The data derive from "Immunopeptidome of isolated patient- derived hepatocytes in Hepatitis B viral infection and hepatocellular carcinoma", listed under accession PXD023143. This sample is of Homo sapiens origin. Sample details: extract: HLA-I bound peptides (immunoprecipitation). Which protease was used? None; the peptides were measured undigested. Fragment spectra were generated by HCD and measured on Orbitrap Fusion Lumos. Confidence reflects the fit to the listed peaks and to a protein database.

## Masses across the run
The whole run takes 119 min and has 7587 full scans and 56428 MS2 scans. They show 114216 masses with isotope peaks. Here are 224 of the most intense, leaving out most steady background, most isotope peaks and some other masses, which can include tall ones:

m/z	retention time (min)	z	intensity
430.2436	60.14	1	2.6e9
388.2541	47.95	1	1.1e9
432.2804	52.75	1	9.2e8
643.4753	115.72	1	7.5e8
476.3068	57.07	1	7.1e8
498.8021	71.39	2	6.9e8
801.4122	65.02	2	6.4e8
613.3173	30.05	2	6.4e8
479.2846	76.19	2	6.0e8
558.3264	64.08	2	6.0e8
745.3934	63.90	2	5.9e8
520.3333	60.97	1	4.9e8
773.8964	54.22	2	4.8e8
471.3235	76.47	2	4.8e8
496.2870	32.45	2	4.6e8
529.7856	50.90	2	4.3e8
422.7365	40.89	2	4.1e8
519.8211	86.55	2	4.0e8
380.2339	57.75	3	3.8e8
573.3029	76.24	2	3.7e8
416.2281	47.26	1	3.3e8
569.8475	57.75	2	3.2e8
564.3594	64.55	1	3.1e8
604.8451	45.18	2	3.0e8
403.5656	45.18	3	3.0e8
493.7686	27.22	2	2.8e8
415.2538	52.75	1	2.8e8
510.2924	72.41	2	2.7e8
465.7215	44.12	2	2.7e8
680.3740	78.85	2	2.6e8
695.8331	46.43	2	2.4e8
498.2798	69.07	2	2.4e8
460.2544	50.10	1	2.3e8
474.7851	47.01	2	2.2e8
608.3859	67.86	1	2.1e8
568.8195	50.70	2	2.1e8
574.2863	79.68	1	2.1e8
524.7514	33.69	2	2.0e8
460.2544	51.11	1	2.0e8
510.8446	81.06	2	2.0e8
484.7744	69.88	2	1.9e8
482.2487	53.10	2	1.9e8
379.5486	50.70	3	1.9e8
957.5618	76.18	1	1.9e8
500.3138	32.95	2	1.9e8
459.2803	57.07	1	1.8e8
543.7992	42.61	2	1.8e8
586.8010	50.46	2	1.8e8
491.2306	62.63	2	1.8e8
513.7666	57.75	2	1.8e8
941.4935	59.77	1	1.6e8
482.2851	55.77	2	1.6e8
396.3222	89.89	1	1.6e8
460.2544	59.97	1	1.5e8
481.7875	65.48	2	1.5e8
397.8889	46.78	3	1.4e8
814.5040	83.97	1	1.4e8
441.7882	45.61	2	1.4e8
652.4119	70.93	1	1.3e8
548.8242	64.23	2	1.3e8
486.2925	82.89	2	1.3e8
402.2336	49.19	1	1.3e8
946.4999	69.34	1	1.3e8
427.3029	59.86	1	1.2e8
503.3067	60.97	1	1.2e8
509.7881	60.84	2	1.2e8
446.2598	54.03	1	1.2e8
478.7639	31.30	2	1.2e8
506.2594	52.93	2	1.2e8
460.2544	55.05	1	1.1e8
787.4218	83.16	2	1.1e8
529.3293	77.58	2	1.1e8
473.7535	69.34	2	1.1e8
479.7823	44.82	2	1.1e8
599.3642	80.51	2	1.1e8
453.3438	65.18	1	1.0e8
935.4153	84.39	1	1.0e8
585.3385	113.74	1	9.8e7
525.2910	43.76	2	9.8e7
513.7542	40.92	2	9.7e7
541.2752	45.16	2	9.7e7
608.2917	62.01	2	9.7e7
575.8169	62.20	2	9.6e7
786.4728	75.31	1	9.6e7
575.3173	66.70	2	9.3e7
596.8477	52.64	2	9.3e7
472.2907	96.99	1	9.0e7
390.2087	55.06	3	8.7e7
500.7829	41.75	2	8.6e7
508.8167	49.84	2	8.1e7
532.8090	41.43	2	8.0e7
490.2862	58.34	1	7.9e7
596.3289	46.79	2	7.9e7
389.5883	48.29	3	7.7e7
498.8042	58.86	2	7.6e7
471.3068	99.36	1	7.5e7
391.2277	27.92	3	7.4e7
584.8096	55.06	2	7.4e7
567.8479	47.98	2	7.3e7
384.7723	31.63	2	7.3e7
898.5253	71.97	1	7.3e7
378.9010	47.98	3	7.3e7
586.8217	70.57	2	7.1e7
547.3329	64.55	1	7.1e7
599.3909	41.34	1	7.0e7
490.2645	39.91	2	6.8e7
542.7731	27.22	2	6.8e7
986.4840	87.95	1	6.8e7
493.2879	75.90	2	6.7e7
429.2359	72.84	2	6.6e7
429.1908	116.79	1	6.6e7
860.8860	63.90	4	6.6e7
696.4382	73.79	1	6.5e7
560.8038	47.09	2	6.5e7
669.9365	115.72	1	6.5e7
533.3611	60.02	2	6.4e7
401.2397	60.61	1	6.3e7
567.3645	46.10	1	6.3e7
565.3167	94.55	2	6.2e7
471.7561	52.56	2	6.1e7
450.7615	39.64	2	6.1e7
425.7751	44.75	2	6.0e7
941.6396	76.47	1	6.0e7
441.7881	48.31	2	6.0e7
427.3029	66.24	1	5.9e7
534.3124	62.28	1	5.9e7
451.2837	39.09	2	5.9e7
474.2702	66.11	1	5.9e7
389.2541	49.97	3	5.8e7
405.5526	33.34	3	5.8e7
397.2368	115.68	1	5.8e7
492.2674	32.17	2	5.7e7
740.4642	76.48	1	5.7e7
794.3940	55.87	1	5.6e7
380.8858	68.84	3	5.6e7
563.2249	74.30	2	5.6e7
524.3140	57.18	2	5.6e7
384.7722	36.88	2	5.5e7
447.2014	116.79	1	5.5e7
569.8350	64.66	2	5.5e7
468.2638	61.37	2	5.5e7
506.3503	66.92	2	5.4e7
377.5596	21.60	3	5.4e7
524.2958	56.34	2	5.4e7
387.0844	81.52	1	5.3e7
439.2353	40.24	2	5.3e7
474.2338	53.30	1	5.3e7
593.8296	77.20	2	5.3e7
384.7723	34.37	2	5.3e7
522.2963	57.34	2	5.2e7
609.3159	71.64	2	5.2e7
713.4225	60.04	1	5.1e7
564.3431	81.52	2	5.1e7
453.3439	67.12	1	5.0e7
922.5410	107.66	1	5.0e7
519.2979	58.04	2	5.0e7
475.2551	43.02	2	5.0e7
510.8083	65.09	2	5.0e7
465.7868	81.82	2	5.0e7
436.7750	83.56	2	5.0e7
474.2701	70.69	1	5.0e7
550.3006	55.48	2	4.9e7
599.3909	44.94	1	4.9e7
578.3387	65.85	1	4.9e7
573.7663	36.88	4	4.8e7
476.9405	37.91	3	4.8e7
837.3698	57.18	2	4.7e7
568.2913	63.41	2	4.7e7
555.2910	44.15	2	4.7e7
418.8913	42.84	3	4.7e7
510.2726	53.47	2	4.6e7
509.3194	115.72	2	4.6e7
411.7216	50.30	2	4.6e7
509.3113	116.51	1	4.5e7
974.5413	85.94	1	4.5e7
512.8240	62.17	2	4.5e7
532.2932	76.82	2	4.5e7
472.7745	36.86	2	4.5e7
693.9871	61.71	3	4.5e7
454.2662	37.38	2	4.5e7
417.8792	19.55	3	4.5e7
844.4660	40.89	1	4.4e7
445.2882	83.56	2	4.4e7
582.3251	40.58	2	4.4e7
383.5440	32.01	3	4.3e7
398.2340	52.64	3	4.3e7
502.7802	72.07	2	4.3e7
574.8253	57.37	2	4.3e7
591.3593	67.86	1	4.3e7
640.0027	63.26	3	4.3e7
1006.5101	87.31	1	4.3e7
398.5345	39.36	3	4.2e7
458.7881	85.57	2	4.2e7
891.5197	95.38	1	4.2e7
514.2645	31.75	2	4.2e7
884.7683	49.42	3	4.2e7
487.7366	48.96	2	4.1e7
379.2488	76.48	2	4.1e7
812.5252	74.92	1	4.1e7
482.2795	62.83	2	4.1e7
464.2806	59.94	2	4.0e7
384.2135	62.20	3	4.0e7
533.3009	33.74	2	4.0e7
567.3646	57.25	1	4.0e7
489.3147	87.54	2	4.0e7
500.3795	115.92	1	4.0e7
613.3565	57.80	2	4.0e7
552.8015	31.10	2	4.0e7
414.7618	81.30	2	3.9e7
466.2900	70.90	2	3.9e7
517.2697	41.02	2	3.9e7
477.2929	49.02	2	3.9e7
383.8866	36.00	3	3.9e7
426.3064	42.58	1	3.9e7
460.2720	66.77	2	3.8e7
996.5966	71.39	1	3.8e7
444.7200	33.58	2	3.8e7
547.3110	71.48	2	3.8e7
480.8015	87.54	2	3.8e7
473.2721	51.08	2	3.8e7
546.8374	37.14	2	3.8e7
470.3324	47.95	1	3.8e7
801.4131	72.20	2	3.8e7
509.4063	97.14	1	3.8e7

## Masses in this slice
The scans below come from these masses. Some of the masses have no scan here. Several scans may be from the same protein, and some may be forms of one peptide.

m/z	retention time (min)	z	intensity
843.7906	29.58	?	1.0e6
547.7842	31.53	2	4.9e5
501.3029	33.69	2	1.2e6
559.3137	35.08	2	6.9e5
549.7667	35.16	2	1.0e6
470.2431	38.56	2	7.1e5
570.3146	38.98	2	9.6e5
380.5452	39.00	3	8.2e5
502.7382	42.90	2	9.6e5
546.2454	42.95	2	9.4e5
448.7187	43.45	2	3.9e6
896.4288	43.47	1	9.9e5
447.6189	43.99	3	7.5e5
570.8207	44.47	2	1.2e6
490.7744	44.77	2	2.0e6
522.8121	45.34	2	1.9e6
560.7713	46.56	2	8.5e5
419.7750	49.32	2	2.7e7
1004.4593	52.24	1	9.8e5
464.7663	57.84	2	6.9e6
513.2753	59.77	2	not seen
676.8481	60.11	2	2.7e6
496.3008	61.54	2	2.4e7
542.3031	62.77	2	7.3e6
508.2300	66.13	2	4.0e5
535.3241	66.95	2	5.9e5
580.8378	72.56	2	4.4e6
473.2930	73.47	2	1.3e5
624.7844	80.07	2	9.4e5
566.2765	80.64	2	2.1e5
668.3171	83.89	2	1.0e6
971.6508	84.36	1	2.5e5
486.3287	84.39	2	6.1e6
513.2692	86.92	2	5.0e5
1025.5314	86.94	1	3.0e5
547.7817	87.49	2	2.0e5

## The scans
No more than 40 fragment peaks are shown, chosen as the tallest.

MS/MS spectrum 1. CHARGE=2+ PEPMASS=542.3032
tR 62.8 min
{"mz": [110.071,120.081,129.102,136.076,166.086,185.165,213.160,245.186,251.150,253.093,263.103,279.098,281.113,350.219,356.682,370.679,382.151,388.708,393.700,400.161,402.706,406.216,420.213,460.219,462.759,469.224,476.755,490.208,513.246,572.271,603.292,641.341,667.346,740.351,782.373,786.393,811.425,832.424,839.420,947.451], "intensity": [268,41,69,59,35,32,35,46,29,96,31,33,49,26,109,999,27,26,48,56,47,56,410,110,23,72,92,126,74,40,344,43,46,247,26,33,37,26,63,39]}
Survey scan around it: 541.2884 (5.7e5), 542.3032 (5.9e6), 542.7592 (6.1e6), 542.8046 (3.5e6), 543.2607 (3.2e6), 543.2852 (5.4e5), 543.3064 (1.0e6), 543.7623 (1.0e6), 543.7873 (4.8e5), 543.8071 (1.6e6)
Assigned peaks: {"imm(H)": 110.071, "int VL-CO": 185.165, "int VL": 213.160, "y2": 245.186, "int LH": 251.150, "int LHV": 350.219, "b6²⁺": 370.679, "b7²⁺": 420.213, "b8²⁺": 476.755, "b4": 490.208, "b5": 603.292, "b6": 740.351, "a7": 811.425, "b7": 839.420}
Candidates:
1) RMSDLHVLL: 99%
Source protein: Factor VII-activating protease (HABP2, Q14520)
Probable second peptide in the scan: HDFLKYDF (2+, m/z 542.76): y1 166.086, b2 253.093, y2 281.113, b3 400.161, b4 513.246, y4 572.271, b5 641.341, y6 832.424, y7 947.451

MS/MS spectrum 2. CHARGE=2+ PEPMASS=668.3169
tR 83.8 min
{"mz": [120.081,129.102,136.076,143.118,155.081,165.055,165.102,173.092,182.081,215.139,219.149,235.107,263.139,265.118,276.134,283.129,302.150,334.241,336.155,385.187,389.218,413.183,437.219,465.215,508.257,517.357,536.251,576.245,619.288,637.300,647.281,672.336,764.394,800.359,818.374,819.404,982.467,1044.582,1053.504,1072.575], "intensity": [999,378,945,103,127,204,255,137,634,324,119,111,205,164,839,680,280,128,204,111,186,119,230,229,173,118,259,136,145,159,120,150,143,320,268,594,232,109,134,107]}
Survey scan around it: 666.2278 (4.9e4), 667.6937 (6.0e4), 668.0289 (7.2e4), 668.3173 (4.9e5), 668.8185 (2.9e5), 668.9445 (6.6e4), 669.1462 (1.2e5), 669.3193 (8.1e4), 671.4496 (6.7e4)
Assigned peaks: {"imm(F)": 120.081, "imm(Y)": 136.076, "int PG": 155.081, "int AT": 173.092, "y1": 182.081, "int YA": 235.107, "y2-H2O": 265.118, "b2": 276.134, "y2": 283.129, "int PGF": 302.150, "y3-H2O": 336.155, "b3": 389.218, "int PGFY": 465.215, "int PGFYA": 536.251, "int PGFYAT": 637.300, "b6": 672.336, "y7-H2O": 800.359, "y7": 818.374, "b7": 819.404, "b8": 982.467, "b9": 1053.504}
Candidates:
1) FQIEPGFYATY: 99%
Source protein: Melanoma inhibitory activity protein 2 (MIA2, Q96PC5)

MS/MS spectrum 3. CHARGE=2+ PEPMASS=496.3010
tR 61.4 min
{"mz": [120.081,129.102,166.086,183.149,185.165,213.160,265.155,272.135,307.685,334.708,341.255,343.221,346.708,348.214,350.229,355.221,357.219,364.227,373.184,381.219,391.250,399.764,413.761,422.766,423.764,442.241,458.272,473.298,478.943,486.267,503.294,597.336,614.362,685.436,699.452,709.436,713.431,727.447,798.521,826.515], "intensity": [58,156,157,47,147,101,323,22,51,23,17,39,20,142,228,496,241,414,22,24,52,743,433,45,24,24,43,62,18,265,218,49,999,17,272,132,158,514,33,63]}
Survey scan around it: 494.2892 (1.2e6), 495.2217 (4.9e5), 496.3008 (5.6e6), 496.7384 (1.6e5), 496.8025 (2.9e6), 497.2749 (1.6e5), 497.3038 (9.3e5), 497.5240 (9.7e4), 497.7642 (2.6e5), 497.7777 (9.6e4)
Assigned peaks: {"imm(F)": 120.081, "y1": 166.086, "int IV-CO": 185.165, "int IV": 213.160, "y2": 265.155, "b2": 272.135, "b5²⁺": 307.685, "int KIV": 341.255, "b6-H2O²⁺": 355.221, "b6²⁺": 364.227, "b3": 373.184, "b7²⁺": 413.761, "a4": 458.272, "b4": 486.267, "b5-NH3": 597.336, "b5": 614.362, "a6": 699.452, "b6-H2O": 709.436, "b6": 727.447, "a7": 798.521, "b7": 826.515}
Candidates:
1) RDTLKIVF: 99%
Source protein: Coagulation factor V (F5, P12259)

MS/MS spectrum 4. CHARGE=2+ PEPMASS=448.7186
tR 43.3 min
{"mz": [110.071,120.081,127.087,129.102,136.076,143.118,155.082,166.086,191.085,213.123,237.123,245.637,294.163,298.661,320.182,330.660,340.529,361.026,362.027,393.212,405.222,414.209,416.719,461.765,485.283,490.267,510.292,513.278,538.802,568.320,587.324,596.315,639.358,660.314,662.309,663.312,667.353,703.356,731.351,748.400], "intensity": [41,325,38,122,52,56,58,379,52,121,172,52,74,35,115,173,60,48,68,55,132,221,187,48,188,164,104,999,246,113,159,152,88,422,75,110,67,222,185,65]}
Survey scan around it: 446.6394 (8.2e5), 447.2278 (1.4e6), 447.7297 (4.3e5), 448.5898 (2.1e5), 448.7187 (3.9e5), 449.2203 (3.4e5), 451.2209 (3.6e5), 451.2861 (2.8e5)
Assigned peaks: {"imm(F)": 120.081, "y1": 166.086, "y2": 237.123, "b6²⁺": 330.660, "b4": 414.209, "parent-CH4SO²⁺": 416.719, "a5": 485.283, "y5-CH4SO": 490.267, "b5": 513.278, "b6-CH4SO": 596.315, "b6": 660.314, "b7-CH4SO": 667.353, "a7": 703.356, "b7": 731.351}
Candidates:
1) RDAAVM[Oxidation]AF: 99%
Source protein: Importin subunit beta-1 (KPNB1, Q14974)

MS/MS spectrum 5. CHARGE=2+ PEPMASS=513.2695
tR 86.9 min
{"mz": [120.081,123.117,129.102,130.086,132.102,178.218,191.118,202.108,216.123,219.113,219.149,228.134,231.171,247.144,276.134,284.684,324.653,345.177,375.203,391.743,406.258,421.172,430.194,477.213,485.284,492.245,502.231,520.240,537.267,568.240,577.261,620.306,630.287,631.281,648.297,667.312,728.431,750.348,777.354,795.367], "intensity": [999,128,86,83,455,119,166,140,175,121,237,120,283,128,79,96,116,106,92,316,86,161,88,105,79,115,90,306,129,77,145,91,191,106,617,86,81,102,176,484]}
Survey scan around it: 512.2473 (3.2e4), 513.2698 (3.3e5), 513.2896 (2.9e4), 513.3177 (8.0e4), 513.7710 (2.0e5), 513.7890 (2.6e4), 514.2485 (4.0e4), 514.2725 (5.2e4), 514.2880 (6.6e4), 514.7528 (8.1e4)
Assigned peaks: {"imm(F)": 120.081, "y1": 132.102, "a2": 191.118, "b2": 219.113, "int FV-CO": 219.149, "int VQ": 228.134, "y2": 231.171, "int FV": 247.144, "int QF": 276.134, "int VQF": 375.203, "b4": 421.172, "int SDVQ": 430.194, "a5": 492.245, "b5-H2O": 502.231, "b5": 520.240, "a6": 620.306, "b6-H2O": 630.287, "b6": 648.297, "b7-H2O": 777.354, "b7": 795.367}
Candidates:
1) FASDVQFVL: 95%
Source protein: Ras association domain-containing protein 7 (RASSF7, Q02833)

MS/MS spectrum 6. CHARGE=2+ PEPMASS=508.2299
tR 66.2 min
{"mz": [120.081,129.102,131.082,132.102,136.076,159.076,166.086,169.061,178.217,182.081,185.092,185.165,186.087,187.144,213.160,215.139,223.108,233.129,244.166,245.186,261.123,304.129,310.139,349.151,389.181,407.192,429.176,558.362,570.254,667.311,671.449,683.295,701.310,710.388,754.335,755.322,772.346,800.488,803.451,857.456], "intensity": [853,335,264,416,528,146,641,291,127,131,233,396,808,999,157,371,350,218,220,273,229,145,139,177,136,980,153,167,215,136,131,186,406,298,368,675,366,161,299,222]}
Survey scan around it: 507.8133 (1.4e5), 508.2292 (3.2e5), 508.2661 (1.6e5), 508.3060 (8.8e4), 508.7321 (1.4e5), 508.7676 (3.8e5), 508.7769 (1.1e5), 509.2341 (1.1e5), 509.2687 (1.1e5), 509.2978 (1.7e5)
Assigned peaks: {"imm(F)": 120.081, "imm(Y)": 136.076, "y1": 166.086, "b2-NH3": 169.061, "int PS": 185.092, "b2": 186.087, "y2": 223.108, "int YP-CO": 233.129, "int YP": 261.123, "y3": 310.139, "b3": 349.151, "y4-H2O": 389.181, "y4": 407.192, "b4-NH3": 429.176, "y5": 570.254, "y6": 667.311}
Candidates:
1) GQYPYPSGF: 99%
Source protein: Annexin A7 (ANXA7, P20073)

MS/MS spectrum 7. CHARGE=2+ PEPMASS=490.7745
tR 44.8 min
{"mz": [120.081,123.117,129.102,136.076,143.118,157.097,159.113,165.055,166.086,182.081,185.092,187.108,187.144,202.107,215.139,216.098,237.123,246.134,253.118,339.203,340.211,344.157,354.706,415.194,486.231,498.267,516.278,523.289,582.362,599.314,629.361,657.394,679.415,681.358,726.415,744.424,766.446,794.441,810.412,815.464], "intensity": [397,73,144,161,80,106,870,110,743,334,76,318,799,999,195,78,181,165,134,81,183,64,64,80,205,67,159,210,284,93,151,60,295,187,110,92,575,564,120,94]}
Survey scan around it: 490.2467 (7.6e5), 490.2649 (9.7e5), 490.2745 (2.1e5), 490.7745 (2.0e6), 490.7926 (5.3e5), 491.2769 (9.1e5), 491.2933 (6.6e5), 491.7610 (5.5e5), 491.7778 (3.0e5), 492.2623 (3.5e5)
Assigned peaks: {"imm(F)": 120.081, "a2": 159.113, "y1": 166.086, "b2": 187.108, "y2": 237.123, "b6": 657.394, "y6": 681.358, "b7-H2O": 726.415, "b7": 744.424, "y7": 794.441, "b8": 815.464}
Candidates:
1) SVIKQTSAF: 99%
Source protein: tRNA pseudouridine(38/39) synthase (PUS3, Q9BZE2)

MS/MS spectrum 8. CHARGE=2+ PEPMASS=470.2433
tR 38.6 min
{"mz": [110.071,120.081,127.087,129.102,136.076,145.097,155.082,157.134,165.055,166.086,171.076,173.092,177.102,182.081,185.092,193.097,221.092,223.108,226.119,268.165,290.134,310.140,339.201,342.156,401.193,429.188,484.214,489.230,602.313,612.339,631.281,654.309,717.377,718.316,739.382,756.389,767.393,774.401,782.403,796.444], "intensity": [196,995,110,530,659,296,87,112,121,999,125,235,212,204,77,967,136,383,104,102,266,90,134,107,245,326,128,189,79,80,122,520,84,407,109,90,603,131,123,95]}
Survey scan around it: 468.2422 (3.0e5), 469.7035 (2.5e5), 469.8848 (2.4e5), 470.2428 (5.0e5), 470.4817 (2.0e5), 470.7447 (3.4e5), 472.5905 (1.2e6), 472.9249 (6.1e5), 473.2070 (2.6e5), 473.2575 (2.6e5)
Assigned peaks: {"imm(F)": 120.081, "a2": 145.097, "b2-H2O": 155.082, "y1": 166.086, "b2": 173.092, "y2": 223.108, "b3-H2O": 268.165, "y3": 310.140, "b6-H2O": 612.339, "y6": 654.309, "b7": 717.377, "b8-H2O": 756.389, "y7": 767.393, "b8": 774.401}
Candidates:
1) ATIKSESGF: 99%
Source protein: Factor VII-activating protease (HABP2, Q14520)

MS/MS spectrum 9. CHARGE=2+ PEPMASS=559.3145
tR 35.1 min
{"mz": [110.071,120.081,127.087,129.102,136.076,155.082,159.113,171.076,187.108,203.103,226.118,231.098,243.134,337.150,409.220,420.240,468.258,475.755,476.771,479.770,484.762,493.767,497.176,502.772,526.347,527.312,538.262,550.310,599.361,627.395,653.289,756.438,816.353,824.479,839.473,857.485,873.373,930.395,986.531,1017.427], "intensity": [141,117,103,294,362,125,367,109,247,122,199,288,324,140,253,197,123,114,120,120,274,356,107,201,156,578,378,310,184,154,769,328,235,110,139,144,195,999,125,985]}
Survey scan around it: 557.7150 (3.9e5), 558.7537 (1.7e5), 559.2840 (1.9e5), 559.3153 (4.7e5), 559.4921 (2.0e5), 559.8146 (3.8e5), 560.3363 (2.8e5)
Assigned peaks: {"y2-H2O": 243.134, "b7-H2O²⁺": 420.240, "b8-H2O²⁺": 484.762, "b8²⁺": 493.767, "b4": 526.347, "parent-H2O²⁺": 550.310, "b5": 627.395, "b6": 756.438, "b7-H2O": 839.473, "b7": 857.485, "b8": 986.531}
Candidates:
1) RQKLTETEL: 99%
Source protein: Melanoma inhibitory activity protein 2 (MIA2, Q96PC5)

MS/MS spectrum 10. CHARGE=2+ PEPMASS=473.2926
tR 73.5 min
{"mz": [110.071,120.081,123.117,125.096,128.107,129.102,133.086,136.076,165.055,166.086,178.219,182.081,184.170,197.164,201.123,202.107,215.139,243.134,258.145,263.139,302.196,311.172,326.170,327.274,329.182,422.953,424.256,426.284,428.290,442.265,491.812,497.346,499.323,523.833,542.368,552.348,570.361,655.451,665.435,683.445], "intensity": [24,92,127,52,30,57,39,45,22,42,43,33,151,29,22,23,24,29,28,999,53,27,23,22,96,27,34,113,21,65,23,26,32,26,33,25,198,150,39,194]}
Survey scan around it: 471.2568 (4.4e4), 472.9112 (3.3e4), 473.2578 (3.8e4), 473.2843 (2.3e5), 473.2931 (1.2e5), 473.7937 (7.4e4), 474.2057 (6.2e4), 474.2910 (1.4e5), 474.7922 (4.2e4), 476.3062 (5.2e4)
Assigned peaks: {"imm(F)": 120.081, "y1": 166.086, "int IS": 201.123, "int SVA": 258.145, "y2": 263.139, "int SVAA": 329.182, "b4": 428.290, "b5": 499.323, "a6": 542.368, "b6-H2O": 552.348, "b6": 570.361, "a7": 655.451, "b7-H2O": 665.435, "b7": 683.445}
Candidates:
1) KISVAAIPF: 80%
2) KVTLQIPF: 20%
Different peptides fit this precursor.
Source protein: C-C motif chemokine 14 (CCL14, Q16627), if the peptide is right

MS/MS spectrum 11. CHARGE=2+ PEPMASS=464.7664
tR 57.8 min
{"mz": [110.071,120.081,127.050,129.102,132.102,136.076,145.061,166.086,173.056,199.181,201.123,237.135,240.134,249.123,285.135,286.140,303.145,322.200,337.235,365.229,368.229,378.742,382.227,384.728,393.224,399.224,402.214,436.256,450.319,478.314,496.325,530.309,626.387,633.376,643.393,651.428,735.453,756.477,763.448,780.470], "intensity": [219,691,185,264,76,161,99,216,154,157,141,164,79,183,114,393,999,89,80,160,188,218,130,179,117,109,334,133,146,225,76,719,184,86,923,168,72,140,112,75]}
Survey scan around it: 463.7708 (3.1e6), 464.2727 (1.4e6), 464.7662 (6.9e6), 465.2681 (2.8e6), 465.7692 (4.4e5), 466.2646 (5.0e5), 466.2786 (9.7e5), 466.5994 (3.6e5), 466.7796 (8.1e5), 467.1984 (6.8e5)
Assigned peaks: {"imm(H)": 110.071, "imm(F)": 120.081, "a2": 145.061, "y1": 166.086, "b2": 173.056, "int VH": 237.135, "y2-H2O": 285.135, "b3": 286.140, "y2": 303.145, "y5²⁺": 322.200, "int KVH": 365.229, "y6²⁺": 378.742, "b7²⁺": 382.227, "b4": 399.224, "y3": 402.214, "y7²⁺": 436.256, "int IKVH": 478.314, "y4": 530.309, "b6": 626.387, "y5": 643.393, "a7": 735.453, "y6": 756.477, "b7": 763.448}
Candidates:
1) GDIIKVHF: 99%
Source protein: Coagulation factor V (F5, P12259)

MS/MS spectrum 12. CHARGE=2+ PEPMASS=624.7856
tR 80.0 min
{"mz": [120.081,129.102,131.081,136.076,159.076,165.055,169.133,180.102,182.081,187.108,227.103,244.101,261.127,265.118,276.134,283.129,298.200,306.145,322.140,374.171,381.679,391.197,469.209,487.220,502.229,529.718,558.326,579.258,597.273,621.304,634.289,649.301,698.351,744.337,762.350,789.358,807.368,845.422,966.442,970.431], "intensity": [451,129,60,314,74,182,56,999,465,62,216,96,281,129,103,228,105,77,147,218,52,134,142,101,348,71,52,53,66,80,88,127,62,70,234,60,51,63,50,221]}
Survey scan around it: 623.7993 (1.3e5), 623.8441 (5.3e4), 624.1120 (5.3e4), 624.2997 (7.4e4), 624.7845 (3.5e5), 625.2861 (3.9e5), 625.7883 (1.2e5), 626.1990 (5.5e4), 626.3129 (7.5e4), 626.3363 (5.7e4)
Assigned peaks: {"imm(F)": 120.081, "int GT-CO": 131.081, "imm(Y)": 136.076, "int GT": 159.076, "y1": 182.081, "int PE": 227.103, "b2": 261.127, "y2-H2O": 265.118, "int FQ": 276.134, "y2": 283.129, "int FGT": 306.145, "y3-H2O": 322.140, "int PEF": 374.171, "b4-H2O": 469.209, "b4": 487.220, "int PEFQ": 502.229, "y5-H2O": 597.273, "b5": 634.289, "int PEFQF": 649.301, "b6-CH4SO": 698.351, "b6-H2O": 744.337, "b6": 762.350, "b7-CH4SO": 845.422, "b8": 966.442, "y8-H2O": 970.431}
Candidates:
1) LM[Oxidation]PEFQFGTY: 99%
Source protein: Lipid scramblase CLPTM1L (CLPTM1L, Q96KA5)

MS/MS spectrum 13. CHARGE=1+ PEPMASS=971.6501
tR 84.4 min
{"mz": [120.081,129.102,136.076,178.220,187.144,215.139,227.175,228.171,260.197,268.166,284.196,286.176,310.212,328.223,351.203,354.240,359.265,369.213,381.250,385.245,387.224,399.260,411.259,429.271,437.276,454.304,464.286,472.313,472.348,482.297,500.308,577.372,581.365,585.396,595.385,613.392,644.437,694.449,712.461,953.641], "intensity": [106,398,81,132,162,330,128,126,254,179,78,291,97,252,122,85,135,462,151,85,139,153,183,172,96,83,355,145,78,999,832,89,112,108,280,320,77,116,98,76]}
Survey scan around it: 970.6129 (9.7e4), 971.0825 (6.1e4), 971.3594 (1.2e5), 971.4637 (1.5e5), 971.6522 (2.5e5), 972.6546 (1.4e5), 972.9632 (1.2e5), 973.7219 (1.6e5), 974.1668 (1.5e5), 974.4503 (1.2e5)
Assigned peaks: {"a2": 187.144, "b2": 215.139, "int LL": 227.175, "int VK": 228.171, "y2": 260.197, "int LTA-H2O": 268.166, "int AIV": 284.196, "int LTA": 286.176, "b3": 328.223, "y3": 359.265, "int TAIV": 385.245, "int LLTA": 399.260, "b4-H2O": 411.259, "b4": 429.271, "a5": 472.313, "y4": 472.348, "b5-H2O": 482.297, "b5": 500.308, "a6": 585.396, "b6-H2O": 595.385, "b6": 613.392, "y6": 644.437, "b7-H2O": 694.449, "b7": 712.461, "parent-H2O": 953.641}
Candidates:
1) TLLTAIVKL: 99%
Source protein: AP-2 complex subunit beta (AP2B1, P63010)

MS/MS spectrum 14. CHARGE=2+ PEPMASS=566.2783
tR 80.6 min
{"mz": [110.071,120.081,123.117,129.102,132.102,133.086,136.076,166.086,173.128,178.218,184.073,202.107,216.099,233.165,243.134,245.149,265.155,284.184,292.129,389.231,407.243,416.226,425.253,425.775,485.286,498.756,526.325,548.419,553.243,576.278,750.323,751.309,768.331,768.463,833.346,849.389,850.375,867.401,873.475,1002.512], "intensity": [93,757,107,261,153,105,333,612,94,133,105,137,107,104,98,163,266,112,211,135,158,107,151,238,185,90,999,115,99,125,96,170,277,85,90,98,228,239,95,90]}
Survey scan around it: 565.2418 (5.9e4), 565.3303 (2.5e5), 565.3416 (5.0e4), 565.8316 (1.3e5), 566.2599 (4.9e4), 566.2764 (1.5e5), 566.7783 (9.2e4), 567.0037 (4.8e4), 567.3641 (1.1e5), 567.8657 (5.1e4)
Assigned peaks: {"imm(F)": 120.081, "imm(Y)": 136.076, "y1": 166.086, "int NT": 216.099, "y2": 265.155, "b2": 292.129, "b4": 553.243, "b6-H2O": 750.323, "b6-NH3": 751.309, "b6": 768.331, "b7-H2O": 849.389, "b7-NH3": 850.375, "b7": 867.401}
Candidates:
1) YQFNTNVVF: 99%
Source protein: Biotinidase (BTD, P43251)

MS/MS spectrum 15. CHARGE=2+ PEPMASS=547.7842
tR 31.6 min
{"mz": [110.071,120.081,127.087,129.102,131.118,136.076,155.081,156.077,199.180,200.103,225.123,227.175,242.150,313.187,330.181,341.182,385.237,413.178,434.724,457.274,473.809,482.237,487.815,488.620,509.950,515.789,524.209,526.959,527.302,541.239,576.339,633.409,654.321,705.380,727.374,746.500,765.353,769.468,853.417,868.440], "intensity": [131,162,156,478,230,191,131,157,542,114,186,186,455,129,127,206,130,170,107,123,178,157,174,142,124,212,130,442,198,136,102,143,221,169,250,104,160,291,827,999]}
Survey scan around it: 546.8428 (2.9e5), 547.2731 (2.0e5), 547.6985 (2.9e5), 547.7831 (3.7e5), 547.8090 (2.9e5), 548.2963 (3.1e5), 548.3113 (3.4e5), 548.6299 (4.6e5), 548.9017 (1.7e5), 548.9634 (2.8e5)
Assigned peaks: {"imm(H)": 110.071, "y1": 156.077, "b2-NH3": 225.123, "b2": 242.150, "b3": 313.187, "y3": 413.178, "y8-H2O²⁺": 482.237, "y4-NH3": 524.209, "y4": 541.239, "y5": 654.321, "y6-NH3": 765.353, "y7": 853.417}
Candidates:
1) LQAQIQEQH: 99%
Source protein: Vimentin (VIM, P08670)

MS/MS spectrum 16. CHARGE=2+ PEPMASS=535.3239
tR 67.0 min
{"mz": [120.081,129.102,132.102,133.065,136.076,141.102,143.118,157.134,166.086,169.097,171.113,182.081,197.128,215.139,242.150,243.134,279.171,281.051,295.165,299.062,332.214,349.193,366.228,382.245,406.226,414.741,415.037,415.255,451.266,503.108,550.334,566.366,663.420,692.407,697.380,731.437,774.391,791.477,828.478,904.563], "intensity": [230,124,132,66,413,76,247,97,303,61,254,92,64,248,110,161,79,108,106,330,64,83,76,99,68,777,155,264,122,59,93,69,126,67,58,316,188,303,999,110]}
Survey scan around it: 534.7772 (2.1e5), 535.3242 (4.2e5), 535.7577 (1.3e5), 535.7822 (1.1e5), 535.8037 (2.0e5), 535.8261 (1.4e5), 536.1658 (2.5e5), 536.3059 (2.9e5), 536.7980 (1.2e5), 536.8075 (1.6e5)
Assigned peaks: {"imm(F)": 120.081, "a2": 143.118, "y1": 166.086, "b2": 171.113, "b3": 242.150, "y2": 279.171, "y6²⁺": 366.228, "int PPQK": 451.266, "int PPQKV": 550.334, "int PQKVL": 566.366, "int PPQKVL": 663.420, "b7": 692.407, "b8": 791.477, "b9": 904.563}
Candidates:
1) GIAPPQKVLF: 99%
Source protein: Ubiquitin carboxyl-terminal hydrolase 42 (USP42, Q9H9J4)

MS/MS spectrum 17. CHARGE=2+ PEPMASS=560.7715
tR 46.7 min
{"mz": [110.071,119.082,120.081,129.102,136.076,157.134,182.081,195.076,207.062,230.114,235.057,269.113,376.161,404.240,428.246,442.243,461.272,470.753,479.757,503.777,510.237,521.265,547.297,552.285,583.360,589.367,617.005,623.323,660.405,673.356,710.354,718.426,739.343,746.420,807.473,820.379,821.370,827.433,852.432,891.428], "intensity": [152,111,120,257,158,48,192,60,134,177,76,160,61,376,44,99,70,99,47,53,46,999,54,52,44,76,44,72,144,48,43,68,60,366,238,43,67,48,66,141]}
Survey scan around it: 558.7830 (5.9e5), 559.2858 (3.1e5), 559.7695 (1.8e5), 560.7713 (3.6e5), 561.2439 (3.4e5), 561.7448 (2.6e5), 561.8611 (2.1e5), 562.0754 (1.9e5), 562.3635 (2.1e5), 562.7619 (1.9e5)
Assigned peaks: {"imm(Y)": 136.076, "y1": 182.081, "b2": 230.114, "y2": 269.113, "int AM[Oxidation]KY": 510.237, "int M[Oxidation]KYL": 552.285, "y5": 673.356, "b6": 739.343, "y7-CH4SO": 827.433, "b7": 852.432, "y7": 891.428}
Candidates:
1) TQAM[Oxidation]KYLSY: 99%
Source protein: Lipid scramblase CLPTM1L (CLPTM1L, Q96KA5)

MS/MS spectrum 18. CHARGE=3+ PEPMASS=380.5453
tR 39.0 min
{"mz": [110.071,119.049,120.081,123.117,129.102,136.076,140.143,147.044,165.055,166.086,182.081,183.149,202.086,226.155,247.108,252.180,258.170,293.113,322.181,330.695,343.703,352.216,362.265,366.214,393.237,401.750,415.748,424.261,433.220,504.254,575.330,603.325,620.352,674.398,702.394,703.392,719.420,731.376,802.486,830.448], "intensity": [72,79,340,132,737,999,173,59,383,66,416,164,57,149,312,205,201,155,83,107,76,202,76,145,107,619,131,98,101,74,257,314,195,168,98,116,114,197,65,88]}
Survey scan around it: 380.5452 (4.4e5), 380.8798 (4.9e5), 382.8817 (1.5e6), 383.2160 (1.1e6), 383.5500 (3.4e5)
Assigned peaks: {"imm(F)": 120.081, "imm(Y)": 136.076, "y1": 182.081, "y2-NH3": 293.113, "b5-NH3²⁺": 322.181, "b5²⁺": 330.695, "b6²⁺": 366.214, "b7²⁺": 415.748, "int FER": 433.220, "int FERA": 504.254}
Candidates:
1) KVFERAVQY: 99%
Source protein: Protein RRP5 homolog (PDCD11, Q14690)

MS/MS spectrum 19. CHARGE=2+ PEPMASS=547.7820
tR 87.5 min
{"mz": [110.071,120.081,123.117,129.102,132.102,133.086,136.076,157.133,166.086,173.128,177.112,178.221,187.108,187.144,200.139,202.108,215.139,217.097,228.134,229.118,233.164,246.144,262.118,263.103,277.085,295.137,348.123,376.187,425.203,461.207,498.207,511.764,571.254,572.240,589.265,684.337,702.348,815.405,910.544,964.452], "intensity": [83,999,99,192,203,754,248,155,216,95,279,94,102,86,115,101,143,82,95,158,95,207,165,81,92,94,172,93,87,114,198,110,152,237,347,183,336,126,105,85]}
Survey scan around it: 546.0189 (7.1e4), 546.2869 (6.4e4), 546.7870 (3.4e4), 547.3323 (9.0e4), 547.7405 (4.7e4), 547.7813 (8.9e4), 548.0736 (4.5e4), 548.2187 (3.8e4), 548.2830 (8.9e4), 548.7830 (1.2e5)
Assigned peaks: {"imm(F)": 120.081, "y1": 132.102, "y2-H2O": 228.134, "y2-NH3": 229.118, "y2": 246.144, "int FN": 262.118, "int EM[Oxidation]": 277.085, "int AEM[Oxidation]": 348.123, "y3-NH3": 376.187, "b4-NH3": 425.203, "int LAEM[Oxidation]": 461.207, "b5-H2O": 571.254, "b5-NH3": 572.240, "b5": 589.265, "b6-H2O": 684.337, "b6": 702.348}
Candidates:
1) QLAEM[Oxidation]IFNL: 99%
Source protein: Signal transducer and activator of transcription 2 (STAT2, P52630)

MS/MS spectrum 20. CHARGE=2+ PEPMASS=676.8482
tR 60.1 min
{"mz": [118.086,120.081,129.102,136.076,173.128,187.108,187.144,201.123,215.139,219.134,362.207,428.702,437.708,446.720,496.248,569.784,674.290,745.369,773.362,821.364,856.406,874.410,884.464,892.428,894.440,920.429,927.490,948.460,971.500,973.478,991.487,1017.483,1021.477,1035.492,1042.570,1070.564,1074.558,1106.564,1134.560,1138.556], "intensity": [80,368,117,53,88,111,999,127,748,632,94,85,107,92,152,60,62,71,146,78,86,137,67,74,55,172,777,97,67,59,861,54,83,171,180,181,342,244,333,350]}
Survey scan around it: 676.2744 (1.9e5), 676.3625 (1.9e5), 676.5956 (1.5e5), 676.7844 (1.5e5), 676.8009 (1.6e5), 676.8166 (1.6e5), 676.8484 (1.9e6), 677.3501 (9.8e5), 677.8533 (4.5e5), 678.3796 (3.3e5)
Assigned peaks: {"y1": 118.086, "imm(F)": 120.081, "int SV": 187.108, "a2": 187.144, "y2-H2O": 201.123, "b2": 215.139, "y2": 219.134, "b3": 362.207, "y9²⁺": 496.248, "y10²⁺": 569.784, "int PM[Oxidation]RGES": 674.290, "b6-NH3": 745.369, "b8-CH4SO": 884.464, "y8": 894.440, "y9-CH4SO": 927.490, "b8": 948.460, "b9-CH4SO": 971.500, "y9-H2O": 973.478, "y9": 991.487, "b9-H2O": 1017.483, "b9": 1035.492, "b10-CH4SO": 1070.564, "y10-CH4SO": 1074.558, "a10": 1106.564, "b10": 1134.560, "y10": 1138.556}
Candidates:
1) TLFPM[Oxidation]RGESVTV: 99%
Source protein: Coagulation factor V (F5, P12259)

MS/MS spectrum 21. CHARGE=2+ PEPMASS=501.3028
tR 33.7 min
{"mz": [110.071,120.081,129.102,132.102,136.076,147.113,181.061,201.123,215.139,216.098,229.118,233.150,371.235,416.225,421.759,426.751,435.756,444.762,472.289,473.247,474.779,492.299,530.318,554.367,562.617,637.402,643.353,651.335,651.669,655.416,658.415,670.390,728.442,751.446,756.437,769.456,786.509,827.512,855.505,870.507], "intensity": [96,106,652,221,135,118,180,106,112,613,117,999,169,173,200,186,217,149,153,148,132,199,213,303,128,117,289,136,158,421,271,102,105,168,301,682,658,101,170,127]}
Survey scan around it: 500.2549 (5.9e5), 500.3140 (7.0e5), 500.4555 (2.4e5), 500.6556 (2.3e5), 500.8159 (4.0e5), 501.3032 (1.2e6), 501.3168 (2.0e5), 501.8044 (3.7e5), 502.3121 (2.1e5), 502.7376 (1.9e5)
Assigned peaks: {"y1": 132.102, "int TV": 201.123, "y2-H2O": 215.139, "b2": 216.098, "y2": 233.150, "b8-H2O²⁺": 426.751, "b8²⁺": 435.756, "b4": 472.289, "parent-H2O²⁺": 492.299, "y5": 530.318, "y6": 658.415, "b6": 670.390, "b7-H2O": 751.446, "b7": 769.456, "y7": 786.509, "b8": 870.507}
Candidates:
1) SQKKPTVTL: 99%
Source protein: Zinc finger CCCH domain-containing protein 14 (ZC3H14, Q6PJT7)

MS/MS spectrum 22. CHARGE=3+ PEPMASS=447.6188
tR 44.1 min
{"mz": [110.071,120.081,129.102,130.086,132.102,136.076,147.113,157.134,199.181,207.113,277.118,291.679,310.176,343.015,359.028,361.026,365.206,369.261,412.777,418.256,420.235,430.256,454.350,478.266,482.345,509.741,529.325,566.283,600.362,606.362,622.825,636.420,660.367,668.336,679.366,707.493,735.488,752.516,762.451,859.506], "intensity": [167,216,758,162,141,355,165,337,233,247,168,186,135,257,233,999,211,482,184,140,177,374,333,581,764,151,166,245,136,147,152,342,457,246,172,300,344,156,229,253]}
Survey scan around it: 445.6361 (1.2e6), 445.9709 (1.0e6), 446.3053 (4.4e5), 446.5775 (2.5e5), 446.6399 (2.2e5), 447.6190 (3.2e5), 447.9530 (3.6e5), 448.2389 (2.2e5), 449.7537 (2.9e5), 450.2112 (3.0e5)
Assigned peaks: {"b2-NH3²⁺": 120.081, "y1-H2O": 129.102, "y1-NH3": 130.086, "imm(Y)": 136.076, "y1": 147.113, "y2": 310.176, "b3": 369.261, "y8²⁺": 430.256, "a4": 454.350, "y4": 478.266, "b4": 482.345, "y5": 606.362, "b6": 636.420, "a7": 707.493, "b7": 735.488, "y7": 762.451, "y8": 859.506}
Candidates:
1) RVLLPGVKPAYK: 99%
Source protein: Unconventional myosin-VIIa (MYO7A, Q13402)

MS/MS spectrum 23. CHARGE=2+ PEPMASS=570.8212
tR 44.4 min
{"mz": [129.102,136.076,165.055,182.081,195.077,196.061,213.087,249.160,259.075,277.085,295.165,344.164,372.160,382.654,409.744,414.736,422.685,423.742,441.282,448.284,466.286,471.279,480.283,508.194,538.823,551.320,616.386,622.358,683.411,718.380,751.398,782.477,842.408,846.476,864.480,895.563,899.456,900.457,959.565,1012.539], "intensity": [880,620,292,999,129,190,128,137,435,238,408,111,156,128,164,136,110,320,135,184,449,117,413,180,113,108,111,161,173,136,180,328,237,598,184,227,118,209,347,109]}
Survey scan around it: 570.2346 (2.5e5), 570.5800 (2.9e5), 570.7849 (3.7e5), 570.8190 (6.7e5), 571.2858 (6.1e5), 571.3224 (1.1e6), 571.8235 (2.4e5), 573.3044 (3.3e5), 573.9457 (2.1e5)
Assigned peaks: {"imm(Y)": 136.076, "y1": 182.081, "y2": 295.165, "b7-H2O²⁺": 414.736, "b7²⁺": 423.742, "b8-H2O²⁺": 471.279, "b8²⁺": 480.283, "parent-CH4SO²⁺": 538.823, "b5": 616.386, "b7-CH4SO": 782.477, "b7": 846.476, "b8-CH4SO": 895.563, "y7": 899.456, "b8": 959.565, "y8": 1012.539}
Candidates:
1) KLKVM[Oxidation]TELY: 80%
2) KISM[Oxidation]LEKIY: 20%
Different peptides fit this precursor.
Source protein: Melanoma inhibitory activity protein 2 (MIA2, Q96PC5) (or a close relative), if the peptide is right
Probable second peptide in the scan: EM[Oxidation]IEAAKAVY (2+, m/z 570.78): b2 277.085, y5 551.320, y6 622.358, y7 751.398, y8 864.480

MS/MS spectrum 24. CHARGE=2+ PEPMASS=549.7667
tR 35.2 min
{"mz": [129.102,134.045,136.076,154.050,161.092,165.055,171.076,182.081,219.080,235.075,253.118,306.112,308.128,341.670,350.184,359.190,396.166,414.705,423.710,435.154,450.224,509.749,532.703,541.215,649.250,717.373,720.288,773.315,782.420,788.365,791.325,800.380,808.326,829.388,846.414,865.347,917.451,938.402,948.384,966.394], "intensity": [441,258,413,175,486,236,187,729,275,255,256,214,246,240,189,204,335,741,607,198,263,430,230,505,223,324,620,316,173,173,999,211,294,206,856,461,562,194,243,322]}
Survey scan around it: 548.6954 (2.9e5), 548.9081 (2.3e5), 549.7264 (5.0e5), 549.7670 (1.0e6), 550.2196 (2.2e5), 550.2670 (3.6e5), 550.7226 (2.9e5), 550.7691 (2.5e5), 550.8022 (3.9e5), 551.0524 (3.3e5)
Assigned peaks: {"imm(Y)": 136.076, "y1": 182.081, "y2": 253.118, "b6-H2O²⁺": 350.184, "b6²⁺": 359.190, "b7-H2O²⁺": 414.705, "b7²⁺": 423.710, "b8-H2O²⁺": 450.224, "b6": 717.373, "b7-CH4SO": 782.420, "b7-NH3": 829.388, "b7": 846.414, "b8": 917.451}
Candidates:
1) QLRATM[Oxidation]EAY: 90%
Source protein: Annexin A7 (ANXA7, P20073)

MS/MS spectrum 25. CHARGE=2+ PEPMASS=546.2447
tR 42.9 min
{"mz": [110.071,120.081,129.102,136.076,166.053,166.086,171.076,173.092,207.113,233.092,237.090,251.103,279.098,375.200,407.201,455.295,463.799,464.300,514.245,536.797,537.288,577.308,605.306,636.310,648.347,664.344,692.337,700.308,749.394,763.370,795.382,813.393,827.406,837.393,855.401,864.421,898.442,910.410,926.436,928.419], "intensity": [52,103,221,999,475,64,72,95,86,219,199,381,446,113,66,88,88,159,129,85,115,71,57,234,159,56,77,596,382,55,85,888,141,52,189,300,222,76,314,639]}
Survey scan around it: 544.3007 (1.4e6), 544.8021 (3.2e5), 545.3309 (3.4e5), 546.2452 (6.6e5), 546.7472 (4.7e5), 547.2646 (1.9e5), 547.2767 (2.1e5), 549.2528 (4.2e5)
Assigned peaks: {"imm(Y)": 136.076, "y1": 166.053, "y2-CH4SO": 173.092, "y2": 237.090, "a2": 251.103, "b2": 279.098, "y7-CH4SO²⁺": 375.200, "y7²⁺": 407.201, "parent-CH4SO²⁺": 514.245, "a5": 577.308, "b5": 605.306, "y6-CH4SO": 636.310, "a6": 664.344, "b6": 692.337, "y6": 700.308, "y7-CH4SO": 749.394, "y7-H2O": 795.382, "y7": 813.393, "a7": 827.406, "b7-H2O": 837.393, "b7": 855.401, "y8-CH4SO": 864.421, "a8": 898.442, "y8-H2O": 910.410, "b8": 926.436, "y8": 928.419}
Candidates:
1) YDLGRSYAM[Oxidation]: 99%
Source protein: E3 ubiquitin-protein ligase UHRF1 (UHRF1, Q96T88)

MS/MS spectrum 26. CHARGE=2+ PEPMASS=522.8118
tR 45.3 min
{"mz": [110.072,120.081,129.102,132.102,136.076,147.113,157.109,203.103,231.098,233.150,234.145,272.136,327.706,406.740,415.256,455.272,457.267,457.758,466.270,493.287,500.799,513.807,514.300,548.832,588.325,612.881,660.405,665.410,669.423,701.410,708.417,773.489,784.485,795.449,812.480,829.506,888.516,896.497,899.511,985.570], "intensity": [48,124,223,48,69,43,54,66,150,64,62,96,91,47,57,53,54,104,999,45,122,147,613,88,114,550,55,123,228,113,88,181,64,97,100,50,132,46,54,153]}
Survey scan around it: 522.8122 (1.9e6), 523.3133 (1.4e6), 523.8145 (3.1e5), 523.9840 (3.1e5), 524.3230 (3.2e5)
Assigned peaks: {"y1": 132.102, "y2": 233.150, "b2": 272.136, "b5²⁺": 327.706, "b7²⁺": 406.740, "b8²⁺": 457.267, "parent-H2O²⁺": 513.807, "parent-NH3²⁺": 514.300, "y6": 660.405, "b6-NH3": 708.417, "y7": 773.489, "a7": 784.485, "b7-NH3": 795.449, "b7": 812.480, "y8": 888.516, "b8-NH3": 896.497}
Candidates:
1) RDILRASTL: 99%
Source protein: Mitogen-activated protein kinase 3 (MAPK3, P27361)

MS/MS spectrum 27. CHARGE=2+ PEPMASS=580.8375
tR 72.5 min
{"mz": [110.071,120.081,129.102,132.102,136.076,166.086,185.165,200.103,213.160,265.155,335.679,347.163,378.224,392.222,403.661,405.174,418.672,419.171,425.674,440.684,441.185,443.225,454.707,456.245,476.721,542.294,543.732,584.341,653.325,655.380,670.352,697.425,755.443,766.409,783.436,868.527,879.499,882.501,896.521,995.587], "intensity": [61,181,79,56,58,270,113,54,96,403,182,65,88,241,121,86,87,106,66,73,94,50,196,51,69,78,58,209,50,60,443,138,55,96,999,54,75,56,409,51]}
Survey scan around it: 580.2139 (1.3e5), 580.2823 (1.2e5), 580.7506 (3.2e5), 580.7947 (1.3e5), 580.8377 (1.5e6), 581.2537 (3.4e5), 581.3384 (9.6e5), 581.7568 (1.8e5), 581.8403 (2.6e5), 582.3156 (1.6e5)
Assigned peaks: {"imm(F)": 120.081, "y1": 166.086, "int IV-CO": 185.165, "b2": 200.103, "int IV": 213.160, "y2": 265.155, "b6²⁺": 335.679, "b7²⁺": 392.222, "b4": 443.225, "int DVQI": 456.245, "b5": 542.294, "b6-NH3": 653.325, "b6": 670.352, "a7": 755.443, "b7-NH3": 766.409, "b7": 783.436, "a8": 868.527, "b8-NH3": 879.499, "b8": 896.521, "b9": 995.587}
Candidates:
1) AQKDVQIIVF: 99%
Source protein: Biotinidase (BTD, P43251)

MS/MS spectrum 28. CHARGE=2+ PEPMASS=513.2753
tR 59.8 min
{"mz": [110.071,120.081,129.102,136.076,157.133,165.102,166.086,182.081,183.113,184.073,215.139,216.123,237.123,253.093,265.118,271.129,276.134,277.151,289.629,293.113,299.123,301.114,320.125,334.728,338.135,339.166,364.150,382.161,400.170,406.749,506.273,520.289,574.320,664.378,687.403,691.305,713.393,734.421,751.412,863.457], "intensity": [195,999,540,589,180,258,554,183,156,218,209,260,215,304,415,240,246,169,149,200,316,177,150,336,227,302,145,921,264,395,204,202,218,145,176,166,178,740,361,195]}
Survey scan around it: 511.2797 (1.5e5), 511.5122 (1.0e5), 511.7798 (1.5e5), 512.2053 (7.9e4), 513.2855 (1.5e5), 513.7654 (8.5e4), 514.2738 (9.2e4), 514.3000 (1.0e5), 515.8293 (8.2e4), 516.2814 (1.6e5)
Assigned peaks: no assignments
Candidates: none found

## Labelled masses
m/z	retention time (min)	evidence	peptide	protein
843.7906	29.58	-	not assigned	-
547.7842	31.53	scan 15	LQAQIQEQH	VIM
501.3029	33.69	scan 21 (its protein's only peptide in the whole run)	SQKKPTVTL	ZC3H14 (rests on one peptide)
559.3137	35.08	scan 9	RQKLTETEL	MIA2
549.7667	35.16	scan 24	QLRATM[Oxidation]EAY	ANXA7
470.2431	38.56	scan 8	ATIKSESGF	HABP2
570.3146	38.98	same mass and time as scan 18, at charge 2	KVFERAVQY	PDCD11
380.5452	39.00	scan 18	KVFERAVQY	PDCD11
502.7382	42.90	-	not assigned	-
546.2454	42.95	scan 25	YDLGRSYAM[Oxidation]	UHRF1
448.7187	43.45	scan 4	RDAAVM[Oxidation]AF	KPNB1
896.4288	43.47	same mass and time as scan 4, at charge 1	RDAAVM[Oxidation]AF	KPNB1
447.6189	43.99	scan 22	RVLLPGVKPAYK	MYO7A
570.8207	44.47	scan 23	KLKVM[Oxidation]TELY (uncertain)	MIA2 (or a close relative), if the peptide is right
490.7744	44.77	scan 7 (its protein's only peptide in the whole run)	SVIKQTSAF	PUS3 (rests on one peptide)
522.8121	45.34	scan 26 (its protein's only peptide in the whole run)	RDILRASTL	MAPK3 (rests on one peptide)
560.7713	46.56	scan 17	TQAM[Oxidation]KYLSY	CLPTM1L
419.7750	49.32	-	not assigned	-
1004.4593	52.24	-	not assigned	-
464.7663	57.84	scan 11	GDIIKVHF	F5
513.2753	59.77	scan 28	not assigned	-
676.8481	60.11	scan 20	TLFPM[Oxidation]RGESVTV	F5
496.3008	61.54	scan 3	RDTLKIVF	F5
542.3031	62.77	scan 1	RMSDLHVLL	HABP2
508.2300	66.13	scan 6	GQYPYPSGF	ANXA7
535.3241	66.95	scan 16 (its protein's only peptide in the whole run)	GIAPPQKVLF	USP42 (rests on one peptide)
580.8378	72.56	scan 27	AQKDVQIIVF	BTD
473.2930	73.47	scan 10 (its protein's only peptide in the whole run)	KISVAAIPF (uncertain)	CCL14, if the peptide is right (rests on one peptide)
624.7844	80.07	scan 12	LM[Oxidation]PEFQFGTY	CLPTM1L
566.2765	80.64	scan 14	YQFNTNVVF	BTD
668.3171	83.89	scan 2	FQIEPGFYATY	MIA2
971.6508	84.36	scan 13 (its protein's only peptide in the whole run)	TLLTAIVKL	AP2B1 (rests on one peptide)
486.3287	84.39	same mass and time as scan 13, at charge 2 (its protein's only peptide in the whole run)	TLLTAIVKL	AP2B1 (rests on one peptide)
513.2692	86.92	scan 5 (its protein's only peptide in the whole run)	FASDVQFVL	RASSF7 (rests on one peptide)
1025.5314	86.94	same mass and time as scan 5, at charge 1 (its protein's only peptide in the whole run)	FASDVQFVL	RASSF7 (rests on one peptide)
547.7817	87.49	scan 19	QLAEM[Oxidation]IFNL	STAT2

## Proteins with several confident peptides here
- Scans 1 and 8: 2 peptides of Factor VII-activating protease (HABP2, Q14520). These scans cover residues 4-12 and 552-560 of its 560 residues.
- Scans 2 and 9: 2 peptides of Melanoma inhibitory activity protein 2 (MIA2, Q96PC5). These scans cover residues 159-169 and 1093-1101 of its 1412 residues. Scan 23 may belong here too.
- Scans 3, 11 and 20: 3 peptides of Coagulation factor V (F5, P12259). These scans cover residues 95-102, 428-435 and 642-653 of its 2224 residues.
- Scans 6 and 24: 2 peptides of Annexin A7 (ANXA7, P20073). These scans cover residues 30-38 and 375-383 of its 488 residues.
- Scans 12 and 17: 2 peptides of Lipid scramblase CLPTM1L (CLPTM1L, Q96KA5). These scans cover residues 377-386 and 398-406 of its 538 residues.
- Scans 14 and 27: 2 peptides of Biotinidase (BTD, P43251). These scans cover residues 101-110 and 192-200 of its 543 residues.